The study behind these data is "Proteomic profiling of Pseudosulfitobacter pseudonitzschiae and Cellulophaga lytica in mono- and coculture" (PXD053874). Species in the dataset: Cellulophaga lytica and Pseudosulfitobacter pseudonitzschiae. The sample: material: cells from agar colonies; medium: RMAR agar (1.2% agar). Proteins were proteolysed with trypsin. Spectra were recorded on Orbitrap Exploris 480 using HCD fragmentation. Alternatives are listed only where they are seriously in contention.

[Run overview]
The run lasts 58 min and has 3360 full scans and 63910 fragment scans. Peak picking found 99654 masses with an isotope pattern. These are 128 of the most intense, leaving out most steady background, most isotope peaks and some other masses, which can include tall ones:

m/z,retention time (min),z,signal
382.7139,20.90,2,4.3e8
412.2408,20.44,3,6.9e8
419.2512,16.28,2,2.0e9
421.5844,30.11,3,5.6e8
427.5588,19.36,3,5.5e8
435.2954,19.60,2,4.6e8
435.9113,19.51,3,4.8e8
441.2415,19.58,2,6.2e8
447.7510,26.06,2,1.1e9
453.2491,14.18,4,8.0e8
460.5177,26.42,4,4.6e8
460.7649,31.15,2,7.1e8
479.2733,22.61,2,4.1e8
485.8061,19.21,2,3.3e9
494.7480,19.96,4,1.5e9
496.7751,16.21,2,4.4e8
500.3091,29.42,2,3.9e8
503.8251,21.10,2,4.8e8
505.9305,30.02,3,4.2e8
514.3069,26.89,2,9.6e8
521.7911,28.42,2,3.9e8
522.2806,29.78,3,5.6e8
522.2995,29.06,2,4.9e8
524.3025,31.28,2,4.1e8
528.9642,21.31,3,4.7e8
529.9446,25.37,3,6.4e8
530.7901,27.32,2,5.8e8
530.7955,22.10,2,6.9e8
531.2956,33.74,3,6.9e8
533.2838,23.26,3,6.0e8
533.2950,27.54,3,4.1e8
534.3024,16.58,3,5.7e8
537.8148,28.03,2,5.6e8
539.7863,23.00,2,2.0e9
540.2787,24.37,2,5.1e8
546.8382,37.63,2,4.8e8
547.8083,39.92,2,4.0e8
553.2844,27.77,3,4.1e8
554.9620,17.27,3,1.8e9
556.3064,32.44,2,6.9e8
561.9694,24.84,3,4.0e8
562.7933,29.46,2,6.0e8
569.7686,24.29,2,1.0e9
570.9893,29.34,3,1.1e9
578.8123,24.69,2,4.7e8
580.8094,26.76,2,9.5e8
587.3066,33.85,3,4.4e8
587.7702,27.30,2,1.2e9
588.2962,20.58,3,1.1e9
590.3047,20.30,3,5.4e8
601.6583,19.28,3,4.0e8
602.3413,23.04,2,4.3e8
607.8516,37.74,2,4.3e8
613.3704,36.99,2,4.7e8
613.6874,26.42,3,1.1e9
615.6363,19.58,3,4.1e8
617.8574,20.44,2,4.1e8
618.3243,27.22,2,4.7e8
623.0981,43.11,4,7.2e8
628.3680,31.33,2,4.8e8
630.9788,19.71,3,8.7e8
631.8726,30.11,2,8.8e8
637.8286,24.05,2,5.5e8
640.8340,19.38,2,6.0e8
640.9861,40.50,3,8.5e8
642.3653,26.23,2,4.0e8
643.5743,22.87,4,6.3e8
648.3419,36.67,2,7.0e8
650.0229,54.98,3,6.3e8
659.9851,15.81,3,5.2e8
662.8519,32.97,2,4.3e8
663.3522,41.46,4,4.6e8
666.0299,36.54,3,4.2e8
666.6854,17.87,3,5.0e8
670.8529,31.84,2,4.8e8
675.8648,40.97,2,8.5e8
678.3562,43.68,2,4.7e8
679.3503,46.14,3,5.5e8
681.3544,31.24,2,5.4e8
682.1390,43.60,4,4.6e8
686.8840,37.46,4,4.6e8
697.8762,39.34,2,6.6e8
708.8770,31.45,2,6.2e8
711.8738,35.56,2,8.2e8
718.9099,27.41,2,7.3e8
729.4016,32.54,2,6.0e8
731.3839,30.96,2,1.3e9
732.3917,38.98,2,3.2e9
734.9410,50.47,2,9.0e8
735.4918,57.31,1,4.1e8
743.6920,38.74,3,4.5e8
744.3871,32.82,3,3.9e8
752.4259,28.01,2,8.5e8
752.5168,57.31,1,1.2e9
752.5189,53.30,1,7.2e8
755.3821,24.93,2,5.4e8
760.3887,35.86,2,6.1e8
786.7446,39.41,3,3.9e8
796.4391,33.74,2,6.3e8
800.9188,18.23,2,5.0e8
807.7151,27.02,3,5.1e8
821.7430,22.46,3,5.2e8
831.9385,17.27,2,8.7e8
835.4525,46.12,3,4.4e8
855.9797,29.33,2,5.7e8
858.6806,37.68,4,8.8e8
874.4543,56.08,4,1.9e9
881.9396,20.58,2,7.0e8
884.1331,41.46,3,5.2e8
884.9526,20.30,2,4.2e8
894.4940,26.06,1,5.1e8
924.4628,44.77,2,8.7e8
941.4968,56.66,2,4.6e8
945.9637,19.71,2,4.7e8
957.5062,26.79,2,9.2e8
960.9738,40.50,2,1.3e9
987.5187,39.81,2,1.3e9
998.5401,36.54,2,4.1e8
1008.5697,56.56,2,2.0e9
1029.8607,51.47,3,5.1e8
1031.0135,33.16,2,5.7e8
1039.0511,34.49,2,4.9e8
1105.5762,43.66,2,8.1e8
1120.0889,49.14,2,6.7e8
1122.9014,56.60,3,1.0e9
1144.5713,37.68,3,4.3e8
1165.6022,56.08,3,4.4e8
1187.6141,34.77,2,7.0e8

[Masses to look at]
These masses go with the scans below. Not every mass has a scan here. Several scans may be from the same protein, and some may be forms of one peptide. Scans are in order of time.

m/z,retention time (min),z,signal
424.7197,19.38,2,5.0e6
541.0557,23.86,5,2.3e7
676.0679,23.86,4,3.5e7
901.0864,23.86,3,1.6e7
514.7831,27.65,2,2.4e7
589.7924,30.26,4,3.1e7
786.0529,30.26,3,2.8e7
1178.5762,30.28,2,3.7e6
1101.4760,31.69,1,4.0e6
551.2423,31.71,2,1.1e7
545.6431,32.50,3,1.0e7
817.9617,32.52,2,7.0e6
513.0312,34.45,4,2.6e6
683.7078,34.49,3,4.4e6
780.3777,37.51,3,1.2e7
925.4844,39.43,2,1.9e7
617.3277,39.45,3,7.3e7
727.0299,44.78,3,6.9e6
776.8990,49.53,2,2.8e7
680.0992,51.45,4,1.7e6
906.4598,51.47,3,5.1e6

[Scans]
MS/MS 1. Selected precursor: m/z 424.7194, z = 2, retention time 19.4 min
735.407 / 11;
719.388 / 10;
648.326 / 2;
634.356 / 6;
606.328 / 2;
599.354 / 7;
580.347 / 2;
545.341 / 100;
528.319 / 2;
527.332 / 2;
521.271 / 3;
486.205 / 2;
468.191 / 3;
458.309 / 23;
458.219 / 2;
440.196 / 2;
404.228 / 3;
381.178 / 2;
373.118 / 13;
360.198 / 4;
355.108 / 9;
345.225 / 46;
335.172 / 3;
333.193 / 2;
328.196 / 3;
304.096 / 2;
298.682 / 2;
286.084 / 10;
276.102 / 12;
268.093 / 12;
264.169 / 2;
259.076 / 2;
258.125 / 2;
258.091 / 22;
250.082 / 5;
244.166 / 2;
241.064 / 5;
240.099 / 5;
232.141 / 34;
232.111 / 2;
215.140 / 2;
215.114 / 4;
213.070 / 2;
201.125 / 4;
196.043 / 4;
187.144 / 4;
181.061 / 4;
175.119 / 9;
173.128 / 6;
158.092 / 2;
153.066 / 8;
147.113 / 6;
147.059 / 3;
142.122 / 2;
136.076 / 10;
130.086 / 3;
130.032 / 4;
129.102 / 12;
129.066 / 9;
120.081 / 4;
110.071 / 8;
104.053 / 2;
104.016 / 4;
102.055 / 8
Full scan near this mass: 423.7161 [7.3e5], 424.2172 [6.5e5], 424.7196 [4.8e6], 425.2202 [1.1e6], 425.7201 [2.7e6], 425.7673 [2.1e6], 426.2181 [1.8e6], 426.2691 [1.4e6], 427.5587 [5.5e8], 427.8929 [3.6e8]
Interpreted peaks: a1 at 102.055, y1-NH3 at 158.092, internal SL-CO at 173.128, y1 at 175.119, internal SL at 201.125, y2-NH3 at 215.114, y2 at 232.141, y5-H2O²⁺ at 264.169, a2 at 276.102, b2-H2O at 286.084, b2 at 304.096, y3-NH3 at 328.196, y3 at 345.225, y6²⁺ at 360.198, b3-H2O at 373.118, y4 at 458.309, b4-H2O at 486.205, y5-H2O at 527.332, y5-NH3 at 528.319, y5 at 545.341, y6 at 719.388
Proposed peptide: EC[+71.0371]SLLGR
ID confidence: 90%
Source protein: 3-methyl-2-oxobutanoate dehydrogenase (2-methylpropanoyl-transferring) (Celly_2779, F0RB19)

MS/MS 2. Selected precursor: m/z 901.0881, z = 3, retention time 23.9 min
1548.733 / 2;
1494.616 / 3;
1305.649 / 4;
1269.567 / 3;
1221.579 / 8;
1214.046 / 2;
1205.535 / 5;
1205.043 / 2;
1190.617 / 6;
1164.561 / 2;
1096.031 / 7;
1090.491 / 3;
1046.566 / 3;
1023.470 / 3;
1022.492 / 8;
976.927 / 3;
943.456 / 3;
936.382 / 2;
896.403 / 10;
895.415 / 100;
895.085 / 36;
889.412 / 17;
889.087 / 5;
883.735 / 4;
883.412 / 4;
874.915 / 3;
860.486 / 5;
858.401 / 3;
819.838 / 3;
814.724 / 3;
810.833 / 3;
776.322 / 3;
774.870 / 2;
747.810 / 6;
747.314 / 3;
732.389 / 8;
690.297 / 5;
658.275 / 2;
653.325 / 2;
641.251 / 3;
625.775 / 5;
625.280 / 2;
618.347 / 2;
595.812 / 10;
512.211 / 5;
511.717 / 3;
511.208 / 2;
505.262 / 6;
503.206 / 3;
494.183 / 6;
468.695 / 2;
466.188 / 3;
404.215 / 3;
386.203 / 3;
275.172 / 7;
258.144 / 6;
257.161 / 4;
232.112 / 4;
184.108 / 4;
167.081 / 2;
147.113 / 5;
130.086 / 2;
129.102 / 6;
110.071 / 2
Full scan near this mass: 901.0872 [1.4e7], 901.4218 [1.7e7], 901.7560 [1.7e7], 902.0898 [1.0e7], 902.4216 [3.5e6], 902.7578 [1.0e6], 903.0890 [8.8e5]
Interpreted peaks: imm. H at 110.071, y1-H2O at 129.102, y1-NH3 at 130.086, y1 at 147.113, a2 at 232.112, y2-H2O at 257.161, y2-NH3 at 258.144, y2 at 275.172, y3-H2O at 386.203, y3 at 404.215, b9-NH3²⁺ at 468.695, b5-NH3 at 494.183, y4 at 505.262, b5 at 511.208, b10-H2O²⁺ at 511.717, b10-NH3²⁺ at 512.211, y10²⁺ at 595.812, y5 at 618.347, b12-H2O²⁺ at 625.280, b12-NH3²⁺ at 625.775, b6-NH3 at 641.251, y11²⁺ at 653.325, b6 at 658.275, b13-NH3²⁺ at 690.297, y6 at 732.389, b14-H2O²⁺ at 747.314, b14-NH3²⁺ at 747.810, y13²⁺ at 774.870, b15-NH3²⁺ at 776.322, y22³⁺ at 814.724, b16-NH3²⁺ at 819.838, y23³⁺ at 858.401, y7 at 860.486, precursor-H2O³⁺ at 895.085, precursor-NH3³⁺ at 895.415, b9-NH3 at 936.382, y16²⁺ at 943.456, b18-NH3²⁺ at 976.927, y18²⁺ at 1022.492, y8 at 1046.566, b20-NH3²⁺ at 1090.491, y19²⁺ at 1096.031, y20²⁺ at 1164.561, y10 at 1190.617, b22-H2O²⁺ at 1205.043, b22-NH3²⁺ at 1205.535, b22²⁺ at 1214.046, y22²⁺ at 1221.579, b23-NH3²⁺ at 1269.567, y11 at 1305.649, b14-NH3 at 1494.616, y13 at 1548.733
Proposed peptide: QMGGHFGTHSLNEDGSWKNLTEQK
ID confidence: 99%
Source protein: 3-methyl-2-oxobutanoate dehydrogenase (2-methylpropanoyl-transferring) (Celly_2779, F0RB19)

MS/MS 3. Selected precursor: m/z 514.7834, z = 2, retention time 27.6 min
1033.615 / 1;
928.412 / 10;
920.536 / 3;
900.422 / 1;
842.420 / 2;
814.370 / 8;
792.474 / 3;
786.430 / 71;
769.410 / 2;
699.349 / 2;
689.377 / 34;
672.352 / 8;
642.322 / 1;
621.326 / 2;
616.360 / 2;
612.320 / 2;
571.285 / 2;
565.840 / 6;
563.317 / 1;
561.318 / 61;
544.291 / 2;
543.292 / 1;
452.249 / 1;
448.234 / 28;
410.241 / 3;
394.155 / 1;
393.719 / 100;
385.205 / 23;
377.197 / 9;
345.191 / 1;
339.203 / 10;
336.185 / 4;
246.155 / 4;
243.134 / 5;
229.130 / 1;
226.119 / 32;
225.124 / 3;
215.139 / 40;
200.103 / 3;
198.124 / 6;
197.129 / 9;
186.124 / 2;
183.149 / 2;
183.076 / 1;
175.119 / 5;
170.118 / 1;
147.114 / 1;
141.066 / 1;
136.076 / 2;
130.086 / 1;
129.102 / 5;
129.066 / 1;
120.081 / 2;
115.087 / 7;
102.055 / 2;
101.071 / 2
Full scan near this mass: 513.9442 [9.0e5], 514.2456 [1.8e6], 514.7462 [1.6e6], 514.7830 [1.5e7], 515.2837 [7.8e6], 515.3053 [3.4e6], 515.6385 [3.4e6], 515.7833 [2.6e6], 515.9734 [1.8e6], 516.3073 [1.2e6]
Interpreted peaks: imm. Q at 101.071, a1 at 102.055, y1 at 175.119, internal PQ-CO at 198.124, a2 at 215.139, b2-H2O at 225.124, internal PQ at 226.119, y2-NH3 at 229.130, b2 at 243.134, y2 at 246.155, internal LPQ at 339.203, y6²⁺ at 345.191, y3 at 377.197, y7-NH3²⁺ at 385.205, y7²⁺ at 393.719, internal PQLA at 410.241, y4 at 448.234, y5-NH3 at 544.291, y5 at 561.318, b5-H2O at 563.317, internal PQLAMA at 612.320, y6-NH3 at 672.352, y6 at 689.377, y7-NH3 at 769.410, y7 at 786.430
Proposed peptide: ELPQLAMAR
ID confidence: 99%
Source protein: 3-methyl-2-oxobutanoate dehydrogenase (2-methylpropanoyl-transferring) (Celly_2779, F0RB19)

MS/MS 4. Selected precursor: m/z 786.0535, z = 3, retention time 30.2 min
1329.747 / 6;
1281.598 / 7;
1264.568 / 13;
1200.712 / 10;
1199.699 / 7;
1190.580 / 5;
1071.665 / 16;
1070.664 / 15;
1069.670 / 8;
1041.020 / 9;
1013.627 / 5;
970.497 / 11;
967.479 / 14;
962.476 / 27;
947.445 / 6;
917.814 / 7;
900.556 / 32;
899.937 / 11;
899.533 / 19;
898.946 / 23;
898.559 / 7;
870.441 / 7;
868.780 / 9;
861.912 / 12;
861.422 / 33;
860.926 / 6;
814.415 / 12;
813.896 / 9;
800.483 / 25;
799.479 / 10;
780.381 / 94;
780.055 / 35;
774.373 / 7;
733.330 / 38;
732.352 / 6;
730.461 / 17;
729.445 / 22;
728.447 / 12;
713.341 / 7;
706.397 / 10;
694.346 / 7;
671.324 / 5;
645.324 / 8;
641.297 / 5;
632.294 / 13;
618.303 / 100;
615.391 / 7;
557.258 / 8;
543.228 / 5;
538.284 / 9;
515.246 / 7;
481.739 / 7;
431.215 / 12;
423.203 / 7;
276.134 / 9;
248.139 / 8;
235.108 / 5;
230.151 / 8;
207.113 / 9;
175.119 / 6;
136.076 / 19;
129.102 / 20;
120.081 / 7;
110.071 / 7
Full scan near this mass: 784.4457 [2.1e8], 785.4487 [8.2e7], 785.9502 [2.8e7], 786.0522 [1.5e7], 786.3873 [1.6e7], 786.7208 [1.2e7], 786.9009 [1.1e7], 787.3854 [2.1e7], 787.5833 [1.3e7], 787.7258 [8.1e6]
Interpreted peaks: imm. H at 110.071, imm. F at 120.081, imm. Y at 136.076, y1 at 175.119, internal YA-CO at 207.113, internal TK at 230.151, internal YA at 235.108, a2 at 248.139, b2 at 276.134, b3 at 423.203, y8²⁺ at 431.215, y9²⁺ at 481.739, y10²⁺ at 538.284, b4-NH3 at 543.228, y6 at 618.303, b11-H2O²⁺ at 632.294, b11²⁺ at 641.297, y18³⁺ at 645.324, y19³⁺ at 694.346, b6-NH3 at 713.341, y14²⁺ at 732.352, y7 at 733.330, precursor-H2O³⁺ at 780.055, precursor-NH3³⁺ at 780.381, y15²⁺ at 813.896, b15-H2O²⁺ at 860.926, y8 at 861.422, y16-NH3²⁺ at 861.912, y16²⁺ at 870.441, y17²⁺ at 898.946, b8-NH3 at 947.445, y9 at 962.476, y18²⁺ at 967.479, y19²⁺ at 1041.020, y11 at 1190.580, b11-NH3 at 1264.568, b11 at 1281.598
Proposed peptide: QFFHGLYATTDITKDPMSAGR
ID confidence: 99%
Source protein: 3-methyl-2-oxobutanoate dehydrogenase (2-methylpropanoyl-transferring) (Celly_2779, F0RB19)

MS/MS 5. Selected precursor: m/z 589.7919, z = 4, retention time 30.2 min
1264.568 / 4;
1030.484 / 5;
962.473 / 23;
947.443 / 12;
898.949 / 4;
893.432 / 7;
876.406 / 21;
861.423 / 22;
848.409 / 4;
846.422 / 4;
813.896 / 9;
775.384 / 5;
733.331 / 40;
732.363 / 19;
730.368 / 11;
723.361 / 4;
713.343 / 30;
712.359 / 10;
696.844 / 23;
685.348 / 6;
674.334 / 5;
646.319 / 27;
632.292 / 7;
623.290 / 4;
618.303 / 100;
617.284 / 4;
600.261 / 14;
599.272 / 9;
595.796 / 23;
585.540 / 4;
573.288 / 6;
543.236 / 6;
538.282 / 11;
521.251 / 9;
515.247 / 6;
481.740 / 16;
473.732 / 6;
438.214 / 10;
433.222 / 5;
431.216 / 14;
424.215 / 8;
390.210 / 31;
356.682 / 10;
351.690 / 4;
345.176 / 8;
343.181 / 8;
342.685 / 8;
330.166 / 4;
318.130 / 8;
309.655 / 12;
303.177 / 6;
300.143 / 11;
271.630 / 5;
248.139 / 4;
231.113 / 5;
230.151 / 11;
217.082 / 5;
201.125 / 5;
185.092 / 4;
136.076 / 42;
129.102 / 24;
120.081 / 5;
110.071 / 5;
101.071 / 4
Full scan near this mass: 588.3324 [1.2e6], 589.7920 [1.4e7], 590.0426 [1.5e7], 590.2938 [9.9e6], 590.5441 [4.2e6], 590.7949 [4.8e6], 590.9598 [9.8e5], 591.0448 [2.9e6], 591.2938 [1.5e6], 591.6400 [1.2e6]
Same neutral mass as scan 4, in a different charge state and at about the same time. Shared peaks include scan 4's y8, y8²⁺, y9, y9²⁺, y10²⁺, y14²⁺, y15²⁺ and y17²⁺.
Interpreted peaks: a1 at 101.071, imm. H at 110.071, imm. F at 120.081, imm. Y at 136.076, internal TD at 217.082, internal TK at 230.151, a2 at 248.139, b4-H2O²⁺ at 271.630, b5-H2O²⁺ at 300.143, y3 at 303.177, y6²⁺ at 309.655, internal TTD at 318.130, internal TDI at 330.166, internal TKD at 345.176, b6-H2O²⁺ at 356.682, y4 at 390.210, y8²⁺ at 431.216, b7-H2O²⁺ at 438.214, b8-H2O²⁺ at 473.732, y9²⁺ at 481.740, y5 at 521.251, y10²⁺ at 538.282, b4-NH3 at 543.236, precursor-NH3⁴⁺ at 585.540, y11²⁺ at 595.796, b5-H2O at 599.272, b5-NH3 at 600.261, b5 at 617.284, y6 at 618.303, b11-H2O²⁺ at 632.292, y12²⁺ at 646.319, y13²⁺ at 696.844, b6-H2O at 712.359, b6-NH3 at 713.343, y14-H2O²⁺ at 723.361, b6 at 730.368, y14²⁺ at 732.363, y7 at 733.331, y15²⁺ at 813.896, y8 at 861.423, b7-NH3 at 876.406, b7 at 893.432, y17²⁺ at 898.949, b8-NH3 at 947.443, y9 at 962.473, b11-NH3 at 1264.568
Proposed peptide: QFFHGLYATTDITKDPMSAGR
ID confidence: 99%
Source protein: 3-methyl-2-oxobutanoate dehydrogenase (2-methylpropanoyl-transferring) (Celly_2779, F0RB19)

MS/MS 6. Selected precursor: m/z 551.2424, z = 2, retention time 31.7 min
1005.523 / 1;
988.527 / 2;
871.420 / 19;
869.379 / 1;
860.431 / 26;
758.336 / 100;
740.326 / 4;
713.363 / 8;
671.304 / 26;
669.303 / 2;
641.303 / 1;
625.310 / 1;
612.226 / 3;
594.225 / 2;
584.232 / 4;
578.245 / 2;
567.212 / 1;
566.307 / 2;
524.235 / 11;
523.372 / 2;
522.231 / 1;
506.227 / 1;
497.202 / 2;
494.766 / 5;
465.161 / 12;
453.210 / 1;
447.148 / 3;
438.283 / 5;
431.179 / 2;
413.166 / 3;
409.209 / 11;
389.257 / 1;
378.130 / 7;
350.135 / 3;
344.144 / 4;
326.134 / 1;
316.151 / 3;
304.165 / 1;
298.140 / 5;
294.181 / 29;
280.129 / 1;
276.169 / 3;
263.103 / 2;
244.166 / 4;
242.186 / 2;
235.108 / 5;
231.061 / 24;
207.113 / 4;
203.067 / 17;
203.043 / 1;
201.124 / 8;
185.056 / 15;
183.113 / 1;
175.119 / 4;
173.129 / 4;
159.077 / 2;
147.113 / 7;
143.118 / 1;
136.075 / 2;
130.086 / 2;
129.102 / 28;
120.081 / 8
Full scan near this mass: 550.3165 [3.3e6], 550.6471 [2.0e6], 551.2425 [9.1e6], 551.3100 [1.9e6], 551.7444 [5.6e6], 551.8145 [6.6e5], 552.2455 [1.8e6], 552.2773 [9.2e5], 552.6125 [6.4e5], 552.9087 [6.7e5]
Interpreted peaks: imm. F at 120.081, y1-H2O at 129.102, y1-NH3 at 130.086, y1 at 147.113, internal IS-CO at 173.129, internal IS-H2O at 183.113, internal IS at 201.124, a2 at 203.067, internal SF-CO at 207.113, b2 at 231.061, internal SF at 235.108, internal FD at 263.103, y2-H2O at 276.169, y2 at 294.181, a3 at 316.151, b3-H2O at 326.134, b3 at 344.144, internal SFD at 350.135, internal FDD at 378.130, y3 at 409.209, b4-H2O at 413.166, b4 at 431.179, internal SFDD at 465.161, y4-H2O at 506.227, y4 at 524.235, b5 at 578.245, y5 at 671.304, y6-H2O at 740.326, y6 at 758.336, y7 at 871.420
Proposed peptide: DDISFDDFK
ID confidence: 99%
Source protein: 3-methyl-2-oxobutanoate dehydrogenase (2-methylpropanoyl-transferring) (Celly_2779, F0RB19)

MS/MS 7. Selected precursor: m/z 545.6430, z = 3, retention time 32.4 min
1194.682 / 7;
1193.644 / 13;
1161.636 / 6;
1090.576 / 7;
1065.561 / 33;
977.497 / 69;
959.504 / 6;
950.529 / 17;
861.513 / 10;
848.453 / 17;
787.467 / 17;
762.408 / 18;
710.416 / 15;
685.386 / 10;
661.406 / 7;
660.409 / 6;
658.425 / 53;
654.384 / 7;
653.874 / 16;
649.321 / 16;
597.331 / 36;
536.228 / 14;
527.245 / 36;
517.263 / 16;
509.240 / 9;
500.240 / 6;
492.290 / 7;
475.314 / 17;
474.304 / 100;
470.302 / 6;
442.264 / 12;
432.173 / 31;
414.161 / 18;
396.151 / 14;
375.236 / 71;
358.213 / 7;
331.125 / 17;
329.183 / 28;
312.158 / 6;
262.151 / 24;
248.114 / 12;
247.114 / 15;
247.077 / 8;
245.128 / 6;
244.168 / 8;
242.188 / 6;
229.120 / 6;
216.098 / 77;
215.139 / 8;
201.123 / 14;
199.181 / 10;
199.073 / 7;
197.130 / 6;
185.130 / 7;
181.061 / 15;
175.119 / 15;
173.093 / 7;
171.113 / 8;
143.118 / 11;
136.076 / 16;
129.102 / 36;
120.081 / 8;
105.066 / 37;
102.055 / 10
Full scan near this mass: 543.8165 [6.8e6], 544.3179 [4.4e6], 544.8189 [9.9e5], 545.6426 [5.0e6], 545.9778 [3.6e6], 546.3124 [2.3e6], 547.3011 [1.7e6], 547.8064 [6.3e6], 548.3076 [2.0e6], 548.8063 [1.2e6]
Interpreted peaks: imm. E at 102.055, imm. Y at 136.076, internal AV-CO at 143.118, internal AV at 171.113, y1 at 175.119, internal IA at 185.130, b2-NH3 at 199.073, internal LS at 201.123, b2 at 216.098, internal IK at 242.188, y2-NH3 at 245.128, y2 at 262.151, b3-NH3 at 312.158, b3 at 329.183, y3-NH3 at 358.213, y3 at 375.236, b4 at 442.264, y4 at 474.304, y10²⁺ at 597.331, y11²⁺ at 653.874, y6 at 658.425, b6 at 685.386, y12²⁺ at 710.416, y7 at 787.467, b7 at 848.453, y8 at 950.529, b8 at 977.497, y9 at 1065.561, b9 at 1090.576, y10 at 1193.644
Proposed peptide: SQIIKDYEIAVLSR
ID confidence: 99%
Source protein: 3-methyl-2-oxobutanoate dehydrogenase (2-methylpropanoyl-transferring) (Celly_2779, F0RB19)

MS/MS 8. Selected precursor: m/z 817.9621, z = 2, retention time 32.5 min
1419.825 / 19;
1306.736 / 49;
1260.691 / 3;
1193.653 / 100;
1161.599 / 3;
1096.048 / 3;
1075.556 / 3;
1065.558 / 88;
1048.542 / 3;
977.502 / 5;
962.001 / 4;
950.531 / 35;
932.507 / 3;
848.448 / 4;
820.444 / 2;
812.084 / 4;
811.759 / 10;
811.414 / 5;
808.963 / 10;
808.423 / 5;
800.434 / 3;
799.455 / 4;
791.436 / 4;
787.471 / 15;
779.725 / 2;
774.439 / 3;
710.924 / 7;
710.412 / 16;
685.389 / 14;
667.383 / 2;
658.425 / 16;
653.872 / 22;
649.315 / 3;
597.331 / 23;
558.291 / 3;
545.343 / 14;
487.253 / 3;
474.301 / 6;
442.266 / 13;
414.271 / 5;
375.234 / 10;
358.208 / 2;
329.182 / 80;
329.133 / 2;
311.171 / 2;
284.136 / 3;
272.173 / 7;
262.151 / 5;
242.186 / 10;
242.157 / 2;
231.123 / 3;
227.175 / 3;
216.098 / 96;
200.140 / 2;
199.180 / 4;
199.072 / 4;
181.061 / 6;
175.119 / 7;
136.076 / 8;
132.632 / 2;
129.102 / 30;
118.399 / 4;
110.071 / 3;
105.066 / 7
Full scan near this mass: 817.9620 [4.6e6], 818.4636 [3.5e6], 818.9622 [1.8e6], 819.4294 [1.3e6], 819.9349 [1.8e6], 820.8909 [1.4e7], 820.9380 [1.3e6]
The same neutral mass as scan 7, in a different charge state and at about the same time. Shared peaks include scan 7's y6, y7, y8, y9, y10, y10²⁺, y11²⁺ and y12²⁺.
Interpreted peaks: imm. Y at 136.076, y1 at 175.119, b2-NH3 at 199.072, internal II-CO at 199.180, b2 at 216.098, internal II at 227.175, internal IK at 242.186, y2 at 262.151, b3-H2O at 311.171, b3 at 329.182, y3-NH3 at 358.208, y3 at 375.234, a4 at 414.271, b4 at 442.266, y4 at 474.301, y5 at 545.343, y10²⁺ at 597.331, y11²⁺ at 653.872, y6 at 658.425, b6-H2O at 667.383, b6 at 685.389, y12²⁺ at 710.412, y13²⁺ at 774.439, y7 at 787.471, precursor-H2O²⁺ at 808.963, b7 at 848.448, y8 at 950.531, b8 at 977.502, y9 at 1065.558, y10 at 1193.653, b11 at 1260.691, y11 at 1306.736, y12 at 1419.825
Proposed peptide: SQIIKDYEIAVLSR
ID confidence: 99%
Source protein: 3-methyl-2-oxobutanoate dehydrogenase (2-methylpropanoyl-transferring) (Celly_2779, F0RB19)

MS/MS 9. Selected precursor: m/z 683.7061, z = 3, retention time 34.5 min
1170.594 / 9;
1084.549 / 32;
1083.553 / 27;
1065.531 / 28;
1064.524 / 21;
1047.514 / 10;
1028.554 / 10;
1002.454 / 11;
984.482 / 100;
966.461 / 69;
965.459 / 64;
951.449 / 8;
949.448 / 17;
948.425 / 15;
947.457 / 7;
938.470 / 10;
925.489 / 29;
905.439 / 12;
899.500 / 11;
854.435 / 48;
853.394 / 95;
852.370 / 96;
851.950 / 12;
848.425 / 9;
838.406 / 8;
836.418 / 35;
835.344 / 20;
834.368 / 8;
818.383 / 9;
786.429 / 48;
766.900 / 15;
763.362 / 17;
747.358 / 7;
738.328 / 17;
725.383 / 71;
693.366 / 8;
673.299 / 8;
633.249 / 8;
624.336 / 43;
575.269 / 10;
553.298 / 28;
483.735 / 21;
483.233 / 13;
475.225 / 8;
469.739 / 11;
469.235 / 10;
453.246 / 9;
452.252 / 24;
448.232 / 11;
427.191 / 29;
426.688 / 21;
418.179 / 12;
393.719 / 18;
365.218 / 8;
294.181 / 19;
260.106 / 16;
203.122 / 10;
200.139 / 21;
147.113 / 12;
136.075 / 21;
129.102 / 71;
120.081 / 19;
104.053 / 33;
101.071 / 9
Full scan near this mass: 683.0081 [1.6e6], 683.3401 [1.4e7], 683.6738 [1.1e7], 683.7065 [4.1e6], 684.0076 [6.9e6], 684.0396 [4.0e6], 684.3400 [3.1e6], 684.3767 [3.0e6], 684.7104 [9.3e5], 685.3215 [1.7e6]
Relative to scan 3, the neutral mass is about 1020.54 Da heavier. Shared peaks include scan 3's y4, y7 and y7²⁺.
Interpreted peaks: imm. Q at 101.071, imm. M at 104.053, imm. F at 120.081, b2 at 200.139, y7²⁺ at 393.719, y4 at 448.232, y13²⁺ at 693.366, y14²⁺ at 766.900, y7 at 786.429, b8 at 836.418, y16²⁺ at 851.950, y8 at 899.500, y17²⁺ at 925.489, y9 at 1028.554
Proposed peptide: AKFGIFGDGKELPQLAMAR
ID confidence: 99%
Source protein: 3-methyl-2-oxobutanoate dehydrogenase (2-methylpropanoyl-transferring) (Celly_2779, F0RB19)

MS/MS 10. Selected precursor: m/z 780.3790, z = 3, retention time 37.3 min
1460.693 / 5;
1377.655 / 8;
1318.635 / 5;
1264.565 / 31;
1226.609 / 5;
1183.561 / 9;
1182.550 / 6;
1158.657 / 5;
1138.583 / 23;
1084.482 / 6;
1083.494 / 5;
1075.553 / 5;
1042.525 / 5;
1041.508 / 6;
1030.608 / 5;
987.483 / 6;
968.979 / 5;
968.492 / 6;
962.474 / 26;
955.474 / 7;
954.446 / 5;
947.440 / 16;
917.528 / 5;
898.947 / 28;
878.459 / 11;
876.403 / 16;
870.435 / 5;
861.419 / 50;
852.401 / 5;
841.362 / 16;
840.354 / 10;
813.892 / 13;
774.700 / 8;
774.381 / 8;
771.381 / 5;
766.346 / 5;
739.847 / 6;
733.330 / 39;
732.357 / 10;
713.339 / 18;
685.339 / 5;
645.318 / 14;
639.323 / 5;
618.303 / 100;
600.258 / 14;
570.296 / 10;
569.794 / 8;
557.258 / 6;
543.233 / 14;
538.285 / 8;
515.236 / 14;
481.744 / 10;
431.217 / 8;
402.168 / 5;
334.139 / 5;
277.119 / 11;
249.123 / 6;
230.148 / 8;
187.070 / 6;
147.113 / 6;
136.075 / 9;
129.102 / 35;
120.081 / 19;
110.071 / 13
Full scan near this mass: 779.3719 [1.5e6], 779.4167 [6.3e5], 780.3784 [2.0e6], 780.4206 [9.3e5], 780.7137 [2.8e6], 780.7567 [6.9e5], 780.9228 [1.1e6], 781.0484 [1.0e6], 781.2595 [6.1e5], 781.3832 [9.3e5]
Relative to scan 5, this peptide measures about 17.02 Da lighter. Shared peaks include scan 5's y8, y8²⁺, y9, y9²⁺, y10²⁺, y14²⁺, y15²⁺ and y17²⁺. Shifted by that mass: scan 5's b5 to 600.258, b6 to 713.339, b7 to 876.403.
Interpreted peaks: imm. H at 110.071, imm. F at 120.081, imm. Y at 136.075, internal TK at 230.148, y8²⁺ at 431.217, y9²⁺ at 481.744, a4 at 515.236, y10²⁺ at 538.285, b4 at 543.233, b5 at 600.258, y6 at 618.303, y18³⁺ at 645.318, b6 at 713.339, y14²⁺ at 732.357, y7 at 733.330, b13²⁺ at 739.847, precursor-H2O³⁺ at 774.381, precursor-NH3³⁺ at 774.700, y15²⁺ at 813.892, b15-H2O²⁺ at 852.401, y8 at 861.419, y16²⁺ at 870.435, b7 at 876.403, y17²⁺ at 898.947, b8 at 947.440, y9 at 962.474, y10 at 1075.553, b11 at 1264.565, b12 at 1377.655, b13-H2O at 1460.693
Proposed peptide: [-17.0265]-QFFHGLYATTDITKDPMSAGR
ID confidence: 99%
Source protein: 3-methyl-2-oxobutanoate dehydrogenase (2-methylpropanoyl-transferring) (Celly_2779, F0RB19)

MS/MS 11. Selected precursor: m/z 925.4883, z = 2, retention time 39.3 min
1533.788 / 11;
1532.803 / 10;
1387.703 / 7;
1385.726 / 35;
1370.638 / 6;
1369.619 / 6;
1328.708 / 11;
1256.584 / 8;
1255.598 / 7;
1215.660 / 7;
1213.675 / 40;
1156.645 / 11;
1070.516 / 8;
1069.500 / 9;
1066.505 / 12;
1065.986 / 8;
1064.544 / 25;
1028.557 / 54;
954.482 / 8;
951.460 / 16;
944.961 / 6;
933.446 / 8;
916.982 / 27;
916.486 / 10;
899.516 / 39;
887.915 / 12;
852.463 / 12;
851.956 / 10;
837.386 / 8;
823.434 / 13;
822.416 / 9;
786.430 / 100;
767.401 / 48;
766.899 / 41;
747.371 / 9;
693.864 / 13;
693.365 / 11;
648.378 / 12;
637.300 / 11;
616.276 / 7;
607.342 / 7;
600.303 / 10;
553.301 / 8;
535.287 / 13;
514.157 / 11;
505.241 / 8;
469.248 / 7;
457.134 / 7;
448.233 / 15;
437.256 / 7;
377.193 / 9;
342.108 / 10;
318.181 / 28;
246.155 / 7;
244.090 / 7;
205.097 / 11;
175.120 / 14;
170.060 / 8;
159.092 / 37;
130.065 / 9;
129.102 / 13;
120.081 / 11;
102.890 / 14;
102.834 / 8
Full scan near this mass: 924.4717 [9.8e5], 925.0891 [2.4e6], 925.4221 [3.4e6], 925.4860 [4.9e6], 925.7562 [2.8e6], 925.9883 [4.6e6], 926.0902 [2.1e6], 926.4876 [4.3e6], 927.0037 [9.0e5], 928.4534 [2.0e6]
Relative to scan 9, the neutral mass is about 199.13 Da lighter. Shared peaks include that scan's y4, y7, y8, y9, y13²⁺, y14²⁺ and y16²⁺.
Interpreted peaks: imm. F at 120.081, y1 at 175.120, b2 at 205.097, y2 at 246.155, b3 at 318.181, y3 at 377.193, y4 at 448.233, y11²⁺ at 607.342, b6 at 637.300, y13²⁺ at 693.365, y13²⁺ isotope at 693.864, y14²⁺ at 766.899, y14²⁺ isotope at 767.401, y7 at 786.430, b8 at 822.416, y15²⁺ at 823.434, y16²⁺ at 851.956, y16²⁺ isotope at 852.463, y8 at 899.516, precursor-H2O²⁺ at 916.486, precursor-NH3²⁺ at 916.982, b9-H2O at 933.446, b9 at 951.460, y9 at 1028.557, b10 at 1064.544, y10 at 1156.645, y11 at 1213.675, y12 at 1328.708, y13 at 1385.726, y14 at 1532.803
Proposed peptide: FGIFGDGKELPQLAMAR
ID confidence: 99%
Source protein: 3-methyl-2-oxobutanoate dehydrogenase (2-methylpropanoyl-transferring) (Celly_2779, F0RB19)

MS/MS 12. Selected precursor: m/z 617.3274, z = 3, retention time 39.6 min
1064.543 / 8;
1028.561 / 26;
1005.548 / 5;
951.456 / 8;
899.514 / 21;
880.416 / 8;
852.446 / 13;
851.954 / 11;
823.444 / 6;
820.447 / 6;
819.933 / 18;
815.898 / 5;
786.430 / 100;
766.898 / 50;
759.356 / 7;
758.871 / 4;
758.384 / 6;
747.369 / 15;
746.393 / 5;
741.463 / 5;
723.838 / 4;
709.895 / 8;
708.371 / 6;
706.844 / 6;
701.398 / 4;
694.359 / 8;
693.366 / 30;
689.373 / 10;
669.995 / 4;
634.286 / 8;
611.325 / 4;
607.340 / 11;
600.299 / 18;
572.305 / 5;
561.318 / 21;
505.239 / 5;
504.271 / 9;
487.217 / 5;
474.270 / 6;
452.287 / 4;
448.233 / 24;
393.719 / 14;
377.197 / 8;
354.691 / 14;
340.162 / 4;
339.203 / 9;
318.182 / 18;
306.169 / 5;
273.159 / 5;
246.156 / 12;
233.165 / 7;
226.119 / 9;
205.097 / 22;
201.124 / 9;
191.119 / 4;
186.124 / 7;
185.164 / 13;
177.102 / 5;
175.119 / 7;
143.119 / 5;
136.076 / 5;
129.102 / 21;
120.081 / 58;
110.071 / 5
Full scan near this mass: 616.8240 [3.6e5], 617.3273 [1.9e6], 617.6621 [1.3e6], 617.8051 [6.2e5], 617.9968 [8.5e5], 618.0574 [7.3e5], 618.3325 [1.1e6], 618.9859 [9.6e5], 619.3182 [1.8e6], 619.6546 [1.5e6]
The same neutral mass as scan 11, in a different charge state and at about the same time. The peaks in common include scan 11's y7, y8, y9, y11²⁺, y13²⁺, y14²⁺, y15²⁺ and y16²⁺.
Interpreted peaks: imm. F at 120.081, y1 at 175.119, a2 at 177.102, internal GK at 186.124, b2 at 205.097, internal PQ at 226.119, y2 at 246.156, b3 at 318.182, internal LPQ at 339.203, y3 at 377.197, y7²⁺ at 393.719, y4 at 448.233, internal LPQL at 452.287, y5 at 561.318, y11²⁺ at 607.340, precursor-H2O³⁺ at 611.325, y6 at 689.373, y13²⁺ at 693.366, y14-NH3²⁺ at 758.384, y14²⁺ at 766.898, y7 at 786.430, y15²⁺ at 823.444, y16²⁺ at 851.954, y8 at 899.514, b9 at 951.456, y9 at 1028.561, b10 at 1064.543
Proposed peptide: FGIFGDGKELPQLAMAR
ID confidence: 99%
Source protein: 3-methyl-2-oxobutanoate dehydrogenase (2-methylpropanoyl-transferring) (Celly_2779, F0RB19)

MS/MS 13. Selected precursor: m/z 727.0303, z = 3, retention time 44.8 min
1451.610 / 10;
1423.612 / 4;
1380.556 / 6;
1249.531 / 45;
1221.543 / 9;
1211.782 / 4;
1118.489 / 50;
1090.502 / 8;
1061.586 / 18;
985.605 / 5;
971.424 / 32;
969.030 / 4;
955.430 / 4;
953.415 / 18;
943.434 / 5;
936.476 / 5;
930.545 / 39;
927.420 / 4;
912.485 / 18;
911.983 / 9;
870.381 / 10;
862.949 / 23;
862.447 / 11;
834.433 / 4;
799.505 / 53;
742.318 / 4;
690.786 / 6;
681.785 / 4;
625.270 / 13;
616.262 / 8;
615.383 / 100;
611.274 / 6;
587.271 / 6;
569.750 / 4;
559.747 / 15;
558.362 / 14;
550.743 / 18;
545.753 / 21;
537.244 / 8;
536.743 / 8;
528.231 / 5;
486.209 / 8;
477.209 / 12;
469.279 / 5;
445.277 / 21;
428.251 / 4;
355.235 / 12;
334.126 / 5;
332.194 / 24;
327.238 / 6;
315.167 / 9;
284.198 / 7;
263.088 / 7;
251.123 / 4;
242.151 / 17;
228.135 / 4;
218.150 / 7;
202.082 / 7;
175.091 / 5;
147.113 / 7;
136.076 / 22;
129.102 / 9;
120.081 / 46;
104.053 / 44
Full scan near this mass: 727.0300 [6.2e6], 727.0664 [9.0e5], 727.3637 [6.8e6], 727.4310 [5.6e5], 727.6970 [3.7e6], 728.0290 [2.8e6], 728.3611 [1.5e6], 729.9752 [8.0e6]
Interpreted peaks: imm. M at 104.053, imm. F at 120.081, y1-H2O at 129.102, imm. Y at 136.076, y1 at 147.113, y2 at 218.150, internal LN at 228.135, internal ALG at 242.151, internal MM at 263.088, internal LGL at 284.198, y3-NH3 at 315.167, y3 at 332.194, internal MMA at 334.126, internal ALGL at 355.235, y4-NH3 at 428.251, y4 at 445.277, b8-H2O²⁺ at 477.209, b8²⁺ at 486.209, b9-H2O²⁺ at 550.743, y5 at 558.362, b9²⁺ at 559.747, y6 at 615.383, b10-H2O²⁺ at 616.262, b10²⁺ at 625.270, b11-H2O²⁺ at 681.785, b11²⁺ at 690.786, b6 at 742.318, y8 at 799.505, b7 at 870.381, y9 at 930.545, y16²⁺ at 936.476, a8 at 943.434, b8-H2O at 953.415, b8 at 971.424, y10 at 1061.586, a9 at 1090.502, b9 at 1118.489, a10 at 1221.543, b10 at 1249.531, a12 at 1423.612, b12 at 1451.610
Proposed peptide: SGYYRDQTFMMALGLLNAK
ID confidence: 99%
Source protein: 3-methyl-2-oxobutanoate dehydrogenase (2-methylpropanoyl-transferring) (Celly_2779, F0RB19)

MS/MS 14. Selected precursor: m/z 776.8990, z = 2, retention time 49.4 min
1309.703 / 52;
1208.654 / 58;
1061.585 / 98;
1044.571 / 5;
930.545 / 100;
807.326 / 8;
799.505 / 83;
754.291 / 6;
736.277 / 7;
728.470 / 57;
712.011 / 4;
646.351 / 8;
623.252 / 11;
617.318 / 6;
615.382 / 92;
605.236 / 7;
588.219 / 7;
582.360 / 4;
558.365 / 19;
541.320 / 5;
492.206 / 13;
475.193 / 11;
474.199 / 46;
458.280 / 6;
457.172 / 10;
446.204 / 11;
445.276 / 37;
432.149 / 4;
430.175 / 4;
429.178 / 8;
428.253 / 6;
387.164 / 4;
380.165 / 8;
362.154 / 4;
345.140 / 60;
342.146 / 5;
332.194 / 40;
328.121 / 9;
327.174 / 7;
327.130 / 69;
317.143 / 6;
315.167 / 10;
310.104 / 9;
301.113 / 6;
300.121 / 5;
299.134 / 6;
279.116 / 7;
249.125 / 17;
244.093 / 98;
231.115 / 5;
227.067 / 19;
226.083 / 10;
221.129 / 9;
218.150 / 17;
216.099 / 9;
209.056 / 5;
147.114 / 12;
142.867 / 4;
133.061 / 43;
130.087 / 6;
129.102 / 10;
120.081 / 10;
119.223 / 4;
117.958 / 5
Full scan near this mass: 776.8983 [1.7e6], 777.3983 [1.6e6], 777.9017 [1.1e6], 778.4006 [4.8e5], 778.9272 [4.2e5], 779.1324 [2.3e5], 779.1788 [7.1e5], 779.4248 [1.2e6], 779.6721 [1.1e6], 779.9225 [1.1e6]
Against scan 13, the neutral mass is about 626.29 Da lighter. Recurring here: that scan's y2, y3, y4, y5, y6, y8, y9 and y10. Moved by the same mass: that scan's b7 to 244.093 (b2 here), b8 to 345.140 (b3 here), b9 to 492.206 (b4 here), b10 to 623.252 (b5 here).
Interpreted peaks: imm. F at 120.081, y1-H2O at 129.102, y1-NH3 at 130.087, y1 at 147.114, a2 at 216.099, y2 at 218.150, internal TF-CO at 221.129, b2-H2O at 226.083, b2-NH3 at 227.067, internal TF-H2O at 231.115, b2 at 244.093, internal TF at 249.125, internal FM at 279.116, y3-NH3 at 315.167, a3 at 317.143, b3-H2O at 327.130, y3 at 332.194, b3 at 345.140, internal TFM-H2O at 362.154, internal TFM at 380.165, y4-NH3 at 428.253, y4 at 445.276, b4-H2O at 474.199, b4 at 492.206, y5 at 558.365, b5-H2O at 605.236, y6 at 615.382, b5 at 623.252, y12-H2O²⁺ at 646.351, y7 at 728.470, b6-H2O at 736.277, b6 at 754.291, y8 at 799.505, b7-H2O at 807.326, y9 at 930.545, y10 at 1061.585, y11 at 1208.654, y12 at 1309.703
Proposed peptide: DQTFMMALGLLNAK
ID confidence: 99%
Source protein: 3-methyl-2-oxobutanoate dehydrogenase (2-methylpropanoyl-transferring) (Celly_2779, F0RB19)

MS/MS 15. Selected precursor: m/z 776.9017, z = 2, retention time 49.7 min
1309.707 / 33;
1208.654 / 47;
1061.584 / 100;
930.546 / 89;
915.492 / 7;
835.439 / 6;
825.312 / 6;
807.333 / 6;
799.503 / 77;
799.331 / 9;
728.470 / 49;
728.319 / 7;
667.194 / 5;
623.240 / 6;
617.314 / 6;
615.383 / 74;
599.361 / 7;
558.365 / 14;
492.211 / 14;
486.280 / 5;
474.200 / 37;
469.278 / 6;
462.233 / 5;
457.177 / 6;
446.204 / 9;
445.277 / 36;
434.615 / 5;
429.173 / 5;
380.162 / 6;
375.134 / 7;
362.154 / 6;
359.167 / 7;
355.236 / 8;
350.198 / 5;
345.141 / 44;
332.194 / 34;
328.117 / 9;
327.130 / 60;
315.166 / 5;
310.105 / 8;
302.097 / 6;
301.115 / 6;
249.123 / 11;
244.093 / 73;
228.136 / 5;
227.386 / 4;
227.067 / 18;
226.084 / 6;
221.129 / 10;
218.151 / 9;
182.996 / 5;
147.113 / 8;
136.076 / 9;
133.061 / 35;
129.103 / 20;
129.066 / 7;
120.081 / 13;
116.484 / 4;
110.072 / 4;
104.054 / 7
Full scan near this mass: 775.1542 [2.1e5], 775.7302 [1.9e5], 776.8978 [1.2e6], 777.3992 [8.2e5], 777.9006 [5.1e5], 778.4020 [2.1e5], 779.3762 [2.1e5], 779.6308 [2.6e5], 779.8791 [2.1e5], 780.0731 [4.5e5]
The same precursor as scan 14 and at about the same time. The peaks in common include scan 14's y5, y6, y7, y8, y9, y10, y11 and y12.
Interpreted peaks: imm. M at 104.054, imm. F at 120.081, y1-H2O at 129.103, y1 at 147.113, y2 at 218.151, internal TF-CO at 221.129, b2-H2O at 226.084, b2-NH3 at 227.067, internal LN at 228.136, b2 at 244.093, internal TF at 249.123, y3-NH3 at 315.166, b3-H2O at 327.130, b3-NH3 at 328.117, y3 at 332.194, b3 at 345.141, internal ALGL at 355.236, internal TFM-H2O at 362.154, internal TFM at 380.162, y4 at 445.277, b4-H2O at 474.200, b4 at 492.211, y5 at 558.365, y6 at 615.383, y7 at 728.470, y8 at 799.503, y9 at 930.546, y10 at 1061.584, y11 at 1208.654, y12 at 1309.707
Proposed peptide: DQTFMMALGLLNAK
ID confidence: 99%
Source protein: 3-methyl-2-oxobutanoate dehydrogenase (2-methylpropanoyl-transferring) (Celly_2779, F0RB19)

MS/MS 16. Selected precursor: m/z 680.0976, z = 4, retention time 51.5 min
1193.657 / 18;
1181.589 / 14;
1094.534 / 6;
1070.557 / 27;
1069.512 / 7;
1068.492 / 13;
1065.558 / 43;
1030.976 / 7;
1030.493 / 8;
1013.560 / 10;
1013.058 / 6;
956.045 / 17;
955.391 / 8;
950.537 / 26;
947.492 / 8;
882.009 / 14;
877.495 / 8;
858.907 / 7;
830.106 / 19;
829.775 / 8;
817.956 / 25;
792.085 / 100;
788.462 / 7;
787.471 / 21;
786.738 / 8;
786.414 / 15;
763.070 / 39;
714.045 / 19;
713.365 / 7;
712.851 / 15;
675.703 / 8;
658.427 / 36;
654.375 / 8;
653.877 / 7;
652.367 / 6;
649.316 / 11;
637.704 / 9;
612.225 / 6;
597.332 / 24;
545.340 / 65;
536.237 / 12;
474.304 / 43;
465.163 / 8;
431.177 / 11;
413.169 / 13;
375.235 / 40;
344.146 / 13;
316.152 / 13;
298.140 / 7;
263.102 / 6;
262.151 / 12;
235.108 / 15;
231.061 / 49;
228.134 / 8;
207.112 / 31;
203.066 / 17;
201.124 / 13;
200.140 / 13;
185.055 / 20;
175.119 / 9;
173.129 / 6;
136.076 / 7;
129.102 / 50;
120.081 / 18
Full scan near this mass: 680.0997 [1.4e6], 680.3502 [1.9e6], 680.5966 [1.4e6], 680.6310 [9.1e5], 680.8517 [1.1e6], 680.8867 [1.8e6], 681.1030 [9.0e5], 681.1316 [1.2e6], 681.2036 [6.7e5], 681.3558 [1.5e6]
Compared with scan 8, the neutral mass is about 1082.45 Da heavier. The peaks in common include scan 8's y5, y6, y7, y8, y9, y10, y10²⁺ and y11²⁺.
Interpreted peaks: imm. F at 120.081, imm. Y at 136.076, internal IS-CO at 173.129, y1 at 175.119, internal IS at 201.124, a2 at 203.066, internal SF-CO at 207.112, b2 at 231.061, internal SF at 235.108, y2 at 262.151, internal FD at 263.102, a3 at 316.152, b3 at 344.146, y3 at 375.235, b4-H2O at 413.169, b4 at 431.177, internal SFDD at 465.163, y4 at 474.304, internal KDYE at 536.237, y5 at 545.340, y10²⁺ at 597.332, y11²⁺ at 653.877, y11²⁺ isotope at 654.375, y6 at 658.427, y17³⁺ at 675.703, y18³⁺ at 714.045, y19³⁺ at 763.070, y7 at 787.471, y20³⁺ at 792.085, y14²⁺ at 817.956, y21³⁺ at 829.775, y21³⁺ isotope at 830.106, y15²⁺ at 882.009, y8 at 950.537, y17²⁺ at 1013.058, y17²⁺ isotope at 1013.560, b17²⁺ at 1030.493, y9 at 1065.558, y18²⁺ at 1070.557, y10 at 1193.657
Proposed peptide: DDISFDDFKSQIIKDYEIAVLSR
ID confidence: 99%
Source protein: 3-methyl-2-oxobutanoate dehydrogenase (2-methylpropanoyl-transferring) (Celly_2779, F0RB19)

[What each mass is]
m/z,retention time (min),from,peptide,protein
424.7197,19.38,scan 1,EC[+71.0371]SLLGR,3-methyl-2-oxobutanoate dehydrogenase (2-methylpropanoyl-transferring) (F0RB19)
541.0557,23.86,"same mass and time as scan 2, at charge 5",QMGGHFGTHSLNEDGSWKNLTEQK,3-methyl-2-oxobutanoate dehydrogenase (2-methylpropanoyl-transferring) (F0RB19)
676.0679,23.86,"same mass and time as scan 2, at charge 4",QMGGHFGTHSLNEDGSWKNLTEQK,3-methyl-2-oxobutanoate dehydrogenase (2-methylpropanoyl-transferring) (F0RB19)
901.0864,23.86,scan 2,QMGGHFGTHSLNEDGSWKNLTEQK,3-methyl-2-oxobutanoate dehydrogenase (2-methylpropanoyl-transferring) (F0RB19)
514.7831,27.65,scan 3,ELPQLAMAR,3-methyl-2-oxobutanoate dehydrogenase (2-methylpropanoyl-transferring) (F0RB19)
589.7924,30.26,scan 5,QFFHGLYATTDITKDPMSAGR,3-methyl-2-oxobutanoate dehydrogenase (2-methylpropanoyl-transferring) (F0RB19)
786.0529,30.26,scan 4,QFFHGLYATTDITKDPMSAGR,3-methyl-2-oxobutanoate dehydrogenase (2-methylpropanoyl-transferring) (F0RB19)
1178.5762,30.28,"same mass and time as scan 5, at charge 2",QFFHGLYATTDITKDPMSAGR,3-methyl-2-oxobutanoate dehydrogenase (2-methylpropanoyl-transferring) (F0RB19)
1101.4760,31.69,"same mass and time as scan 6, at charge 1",DDISFDDFK,3-methyl-2-oxobutanoate dehydrogenase (2-methylpropanoyl-transferring) (F0RB19)
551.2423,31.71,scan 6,DDISFDDFK,3-methyl-2-oxobutanoate dehydrogenase (2-methylpropanoyl-transferring) (F0RB19)
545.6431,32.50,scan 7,SQIIKDYEIAVLSR,3-methyl-2-oxobutanoate dehydrogenase (2-methylpropanoyl-transferring) (F0RB19)
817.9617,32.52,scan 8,SQIIKDYEIAVLSR,3-methyl-2-oxobutanoate dehydrogenase (2-methylpropanoyl-transferring) (F0RB19)
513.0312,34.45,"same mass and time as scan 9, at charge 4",AKFGIFGDGKELPQLAMAR,3-methyl-2-oxobutanoate dehydrogenase (2-methylpropanoyl-transferring) (F0RB19)
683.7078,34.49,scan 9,AKFGIFGDGKELPQLAMAR,3-methyl-2-oxobutanoate dehydrogenase (2-methylpropanoyl-transferring) (F0RB19)
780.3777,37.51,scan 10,[-17.0265]-QFFHGLYATTDITKDPMSAGR,3-methyl-2-oxobutanoate dehydrogenase (2-methylpropanoyl-transferring) (F0RB19)
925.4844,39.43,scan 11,FGIFGDGKELPQLAMAR,3-methyl-2-oxobutanoate dehydrogenase (2-methylpropanoyl-transferring) (F0RB19)
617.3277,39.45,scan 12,FGIFGDGKELPQLAMAR,3-methyl-2-oxobutanoate dehydrogenase (2-methylpropanoyl-transferring) (F0RB19)
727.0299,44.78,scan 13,SGYYRDQTFMMALGLLNAK,3-methyl-2-oxobutanoate dehydrogenase (2-methylpropanoyl-transferring) (F0RB19)
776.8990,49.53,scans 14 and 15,DQTFMMALGLLNAK,3-methyl-2-oxobutanoate dehydrogenase (2-methylpropanoyl-transferring) (F0RB19)
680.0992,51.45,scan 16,DDISFDDFKSQIIKDYEIAVLSR,3-methyl-2-oxobutanoate dehydrogenase (2-methylpropanoyl-transferring) (F0RB19)
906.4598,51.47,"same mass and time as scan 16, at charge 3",DDISFDDFKSQIIKDYEIAVLSR,3-methyl-2-oxobutanoate dehydrogenase (2-methylpropanoyl-transferring) (F0RB19)

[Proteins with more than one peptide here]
- Scans 1, 2, 3, 4, 5, 6, 7, 8, 9, 10, 11, 12, 13, 14, 15 and 16: 11 peptides of 3-methyl-2-oxobutanoate dehydrogenase (2-methylpropanoyl-transferring) (Celly_2779, F0RB19). These scans cover residues 9-38, 46-64 and 73-136 of its 803 residues.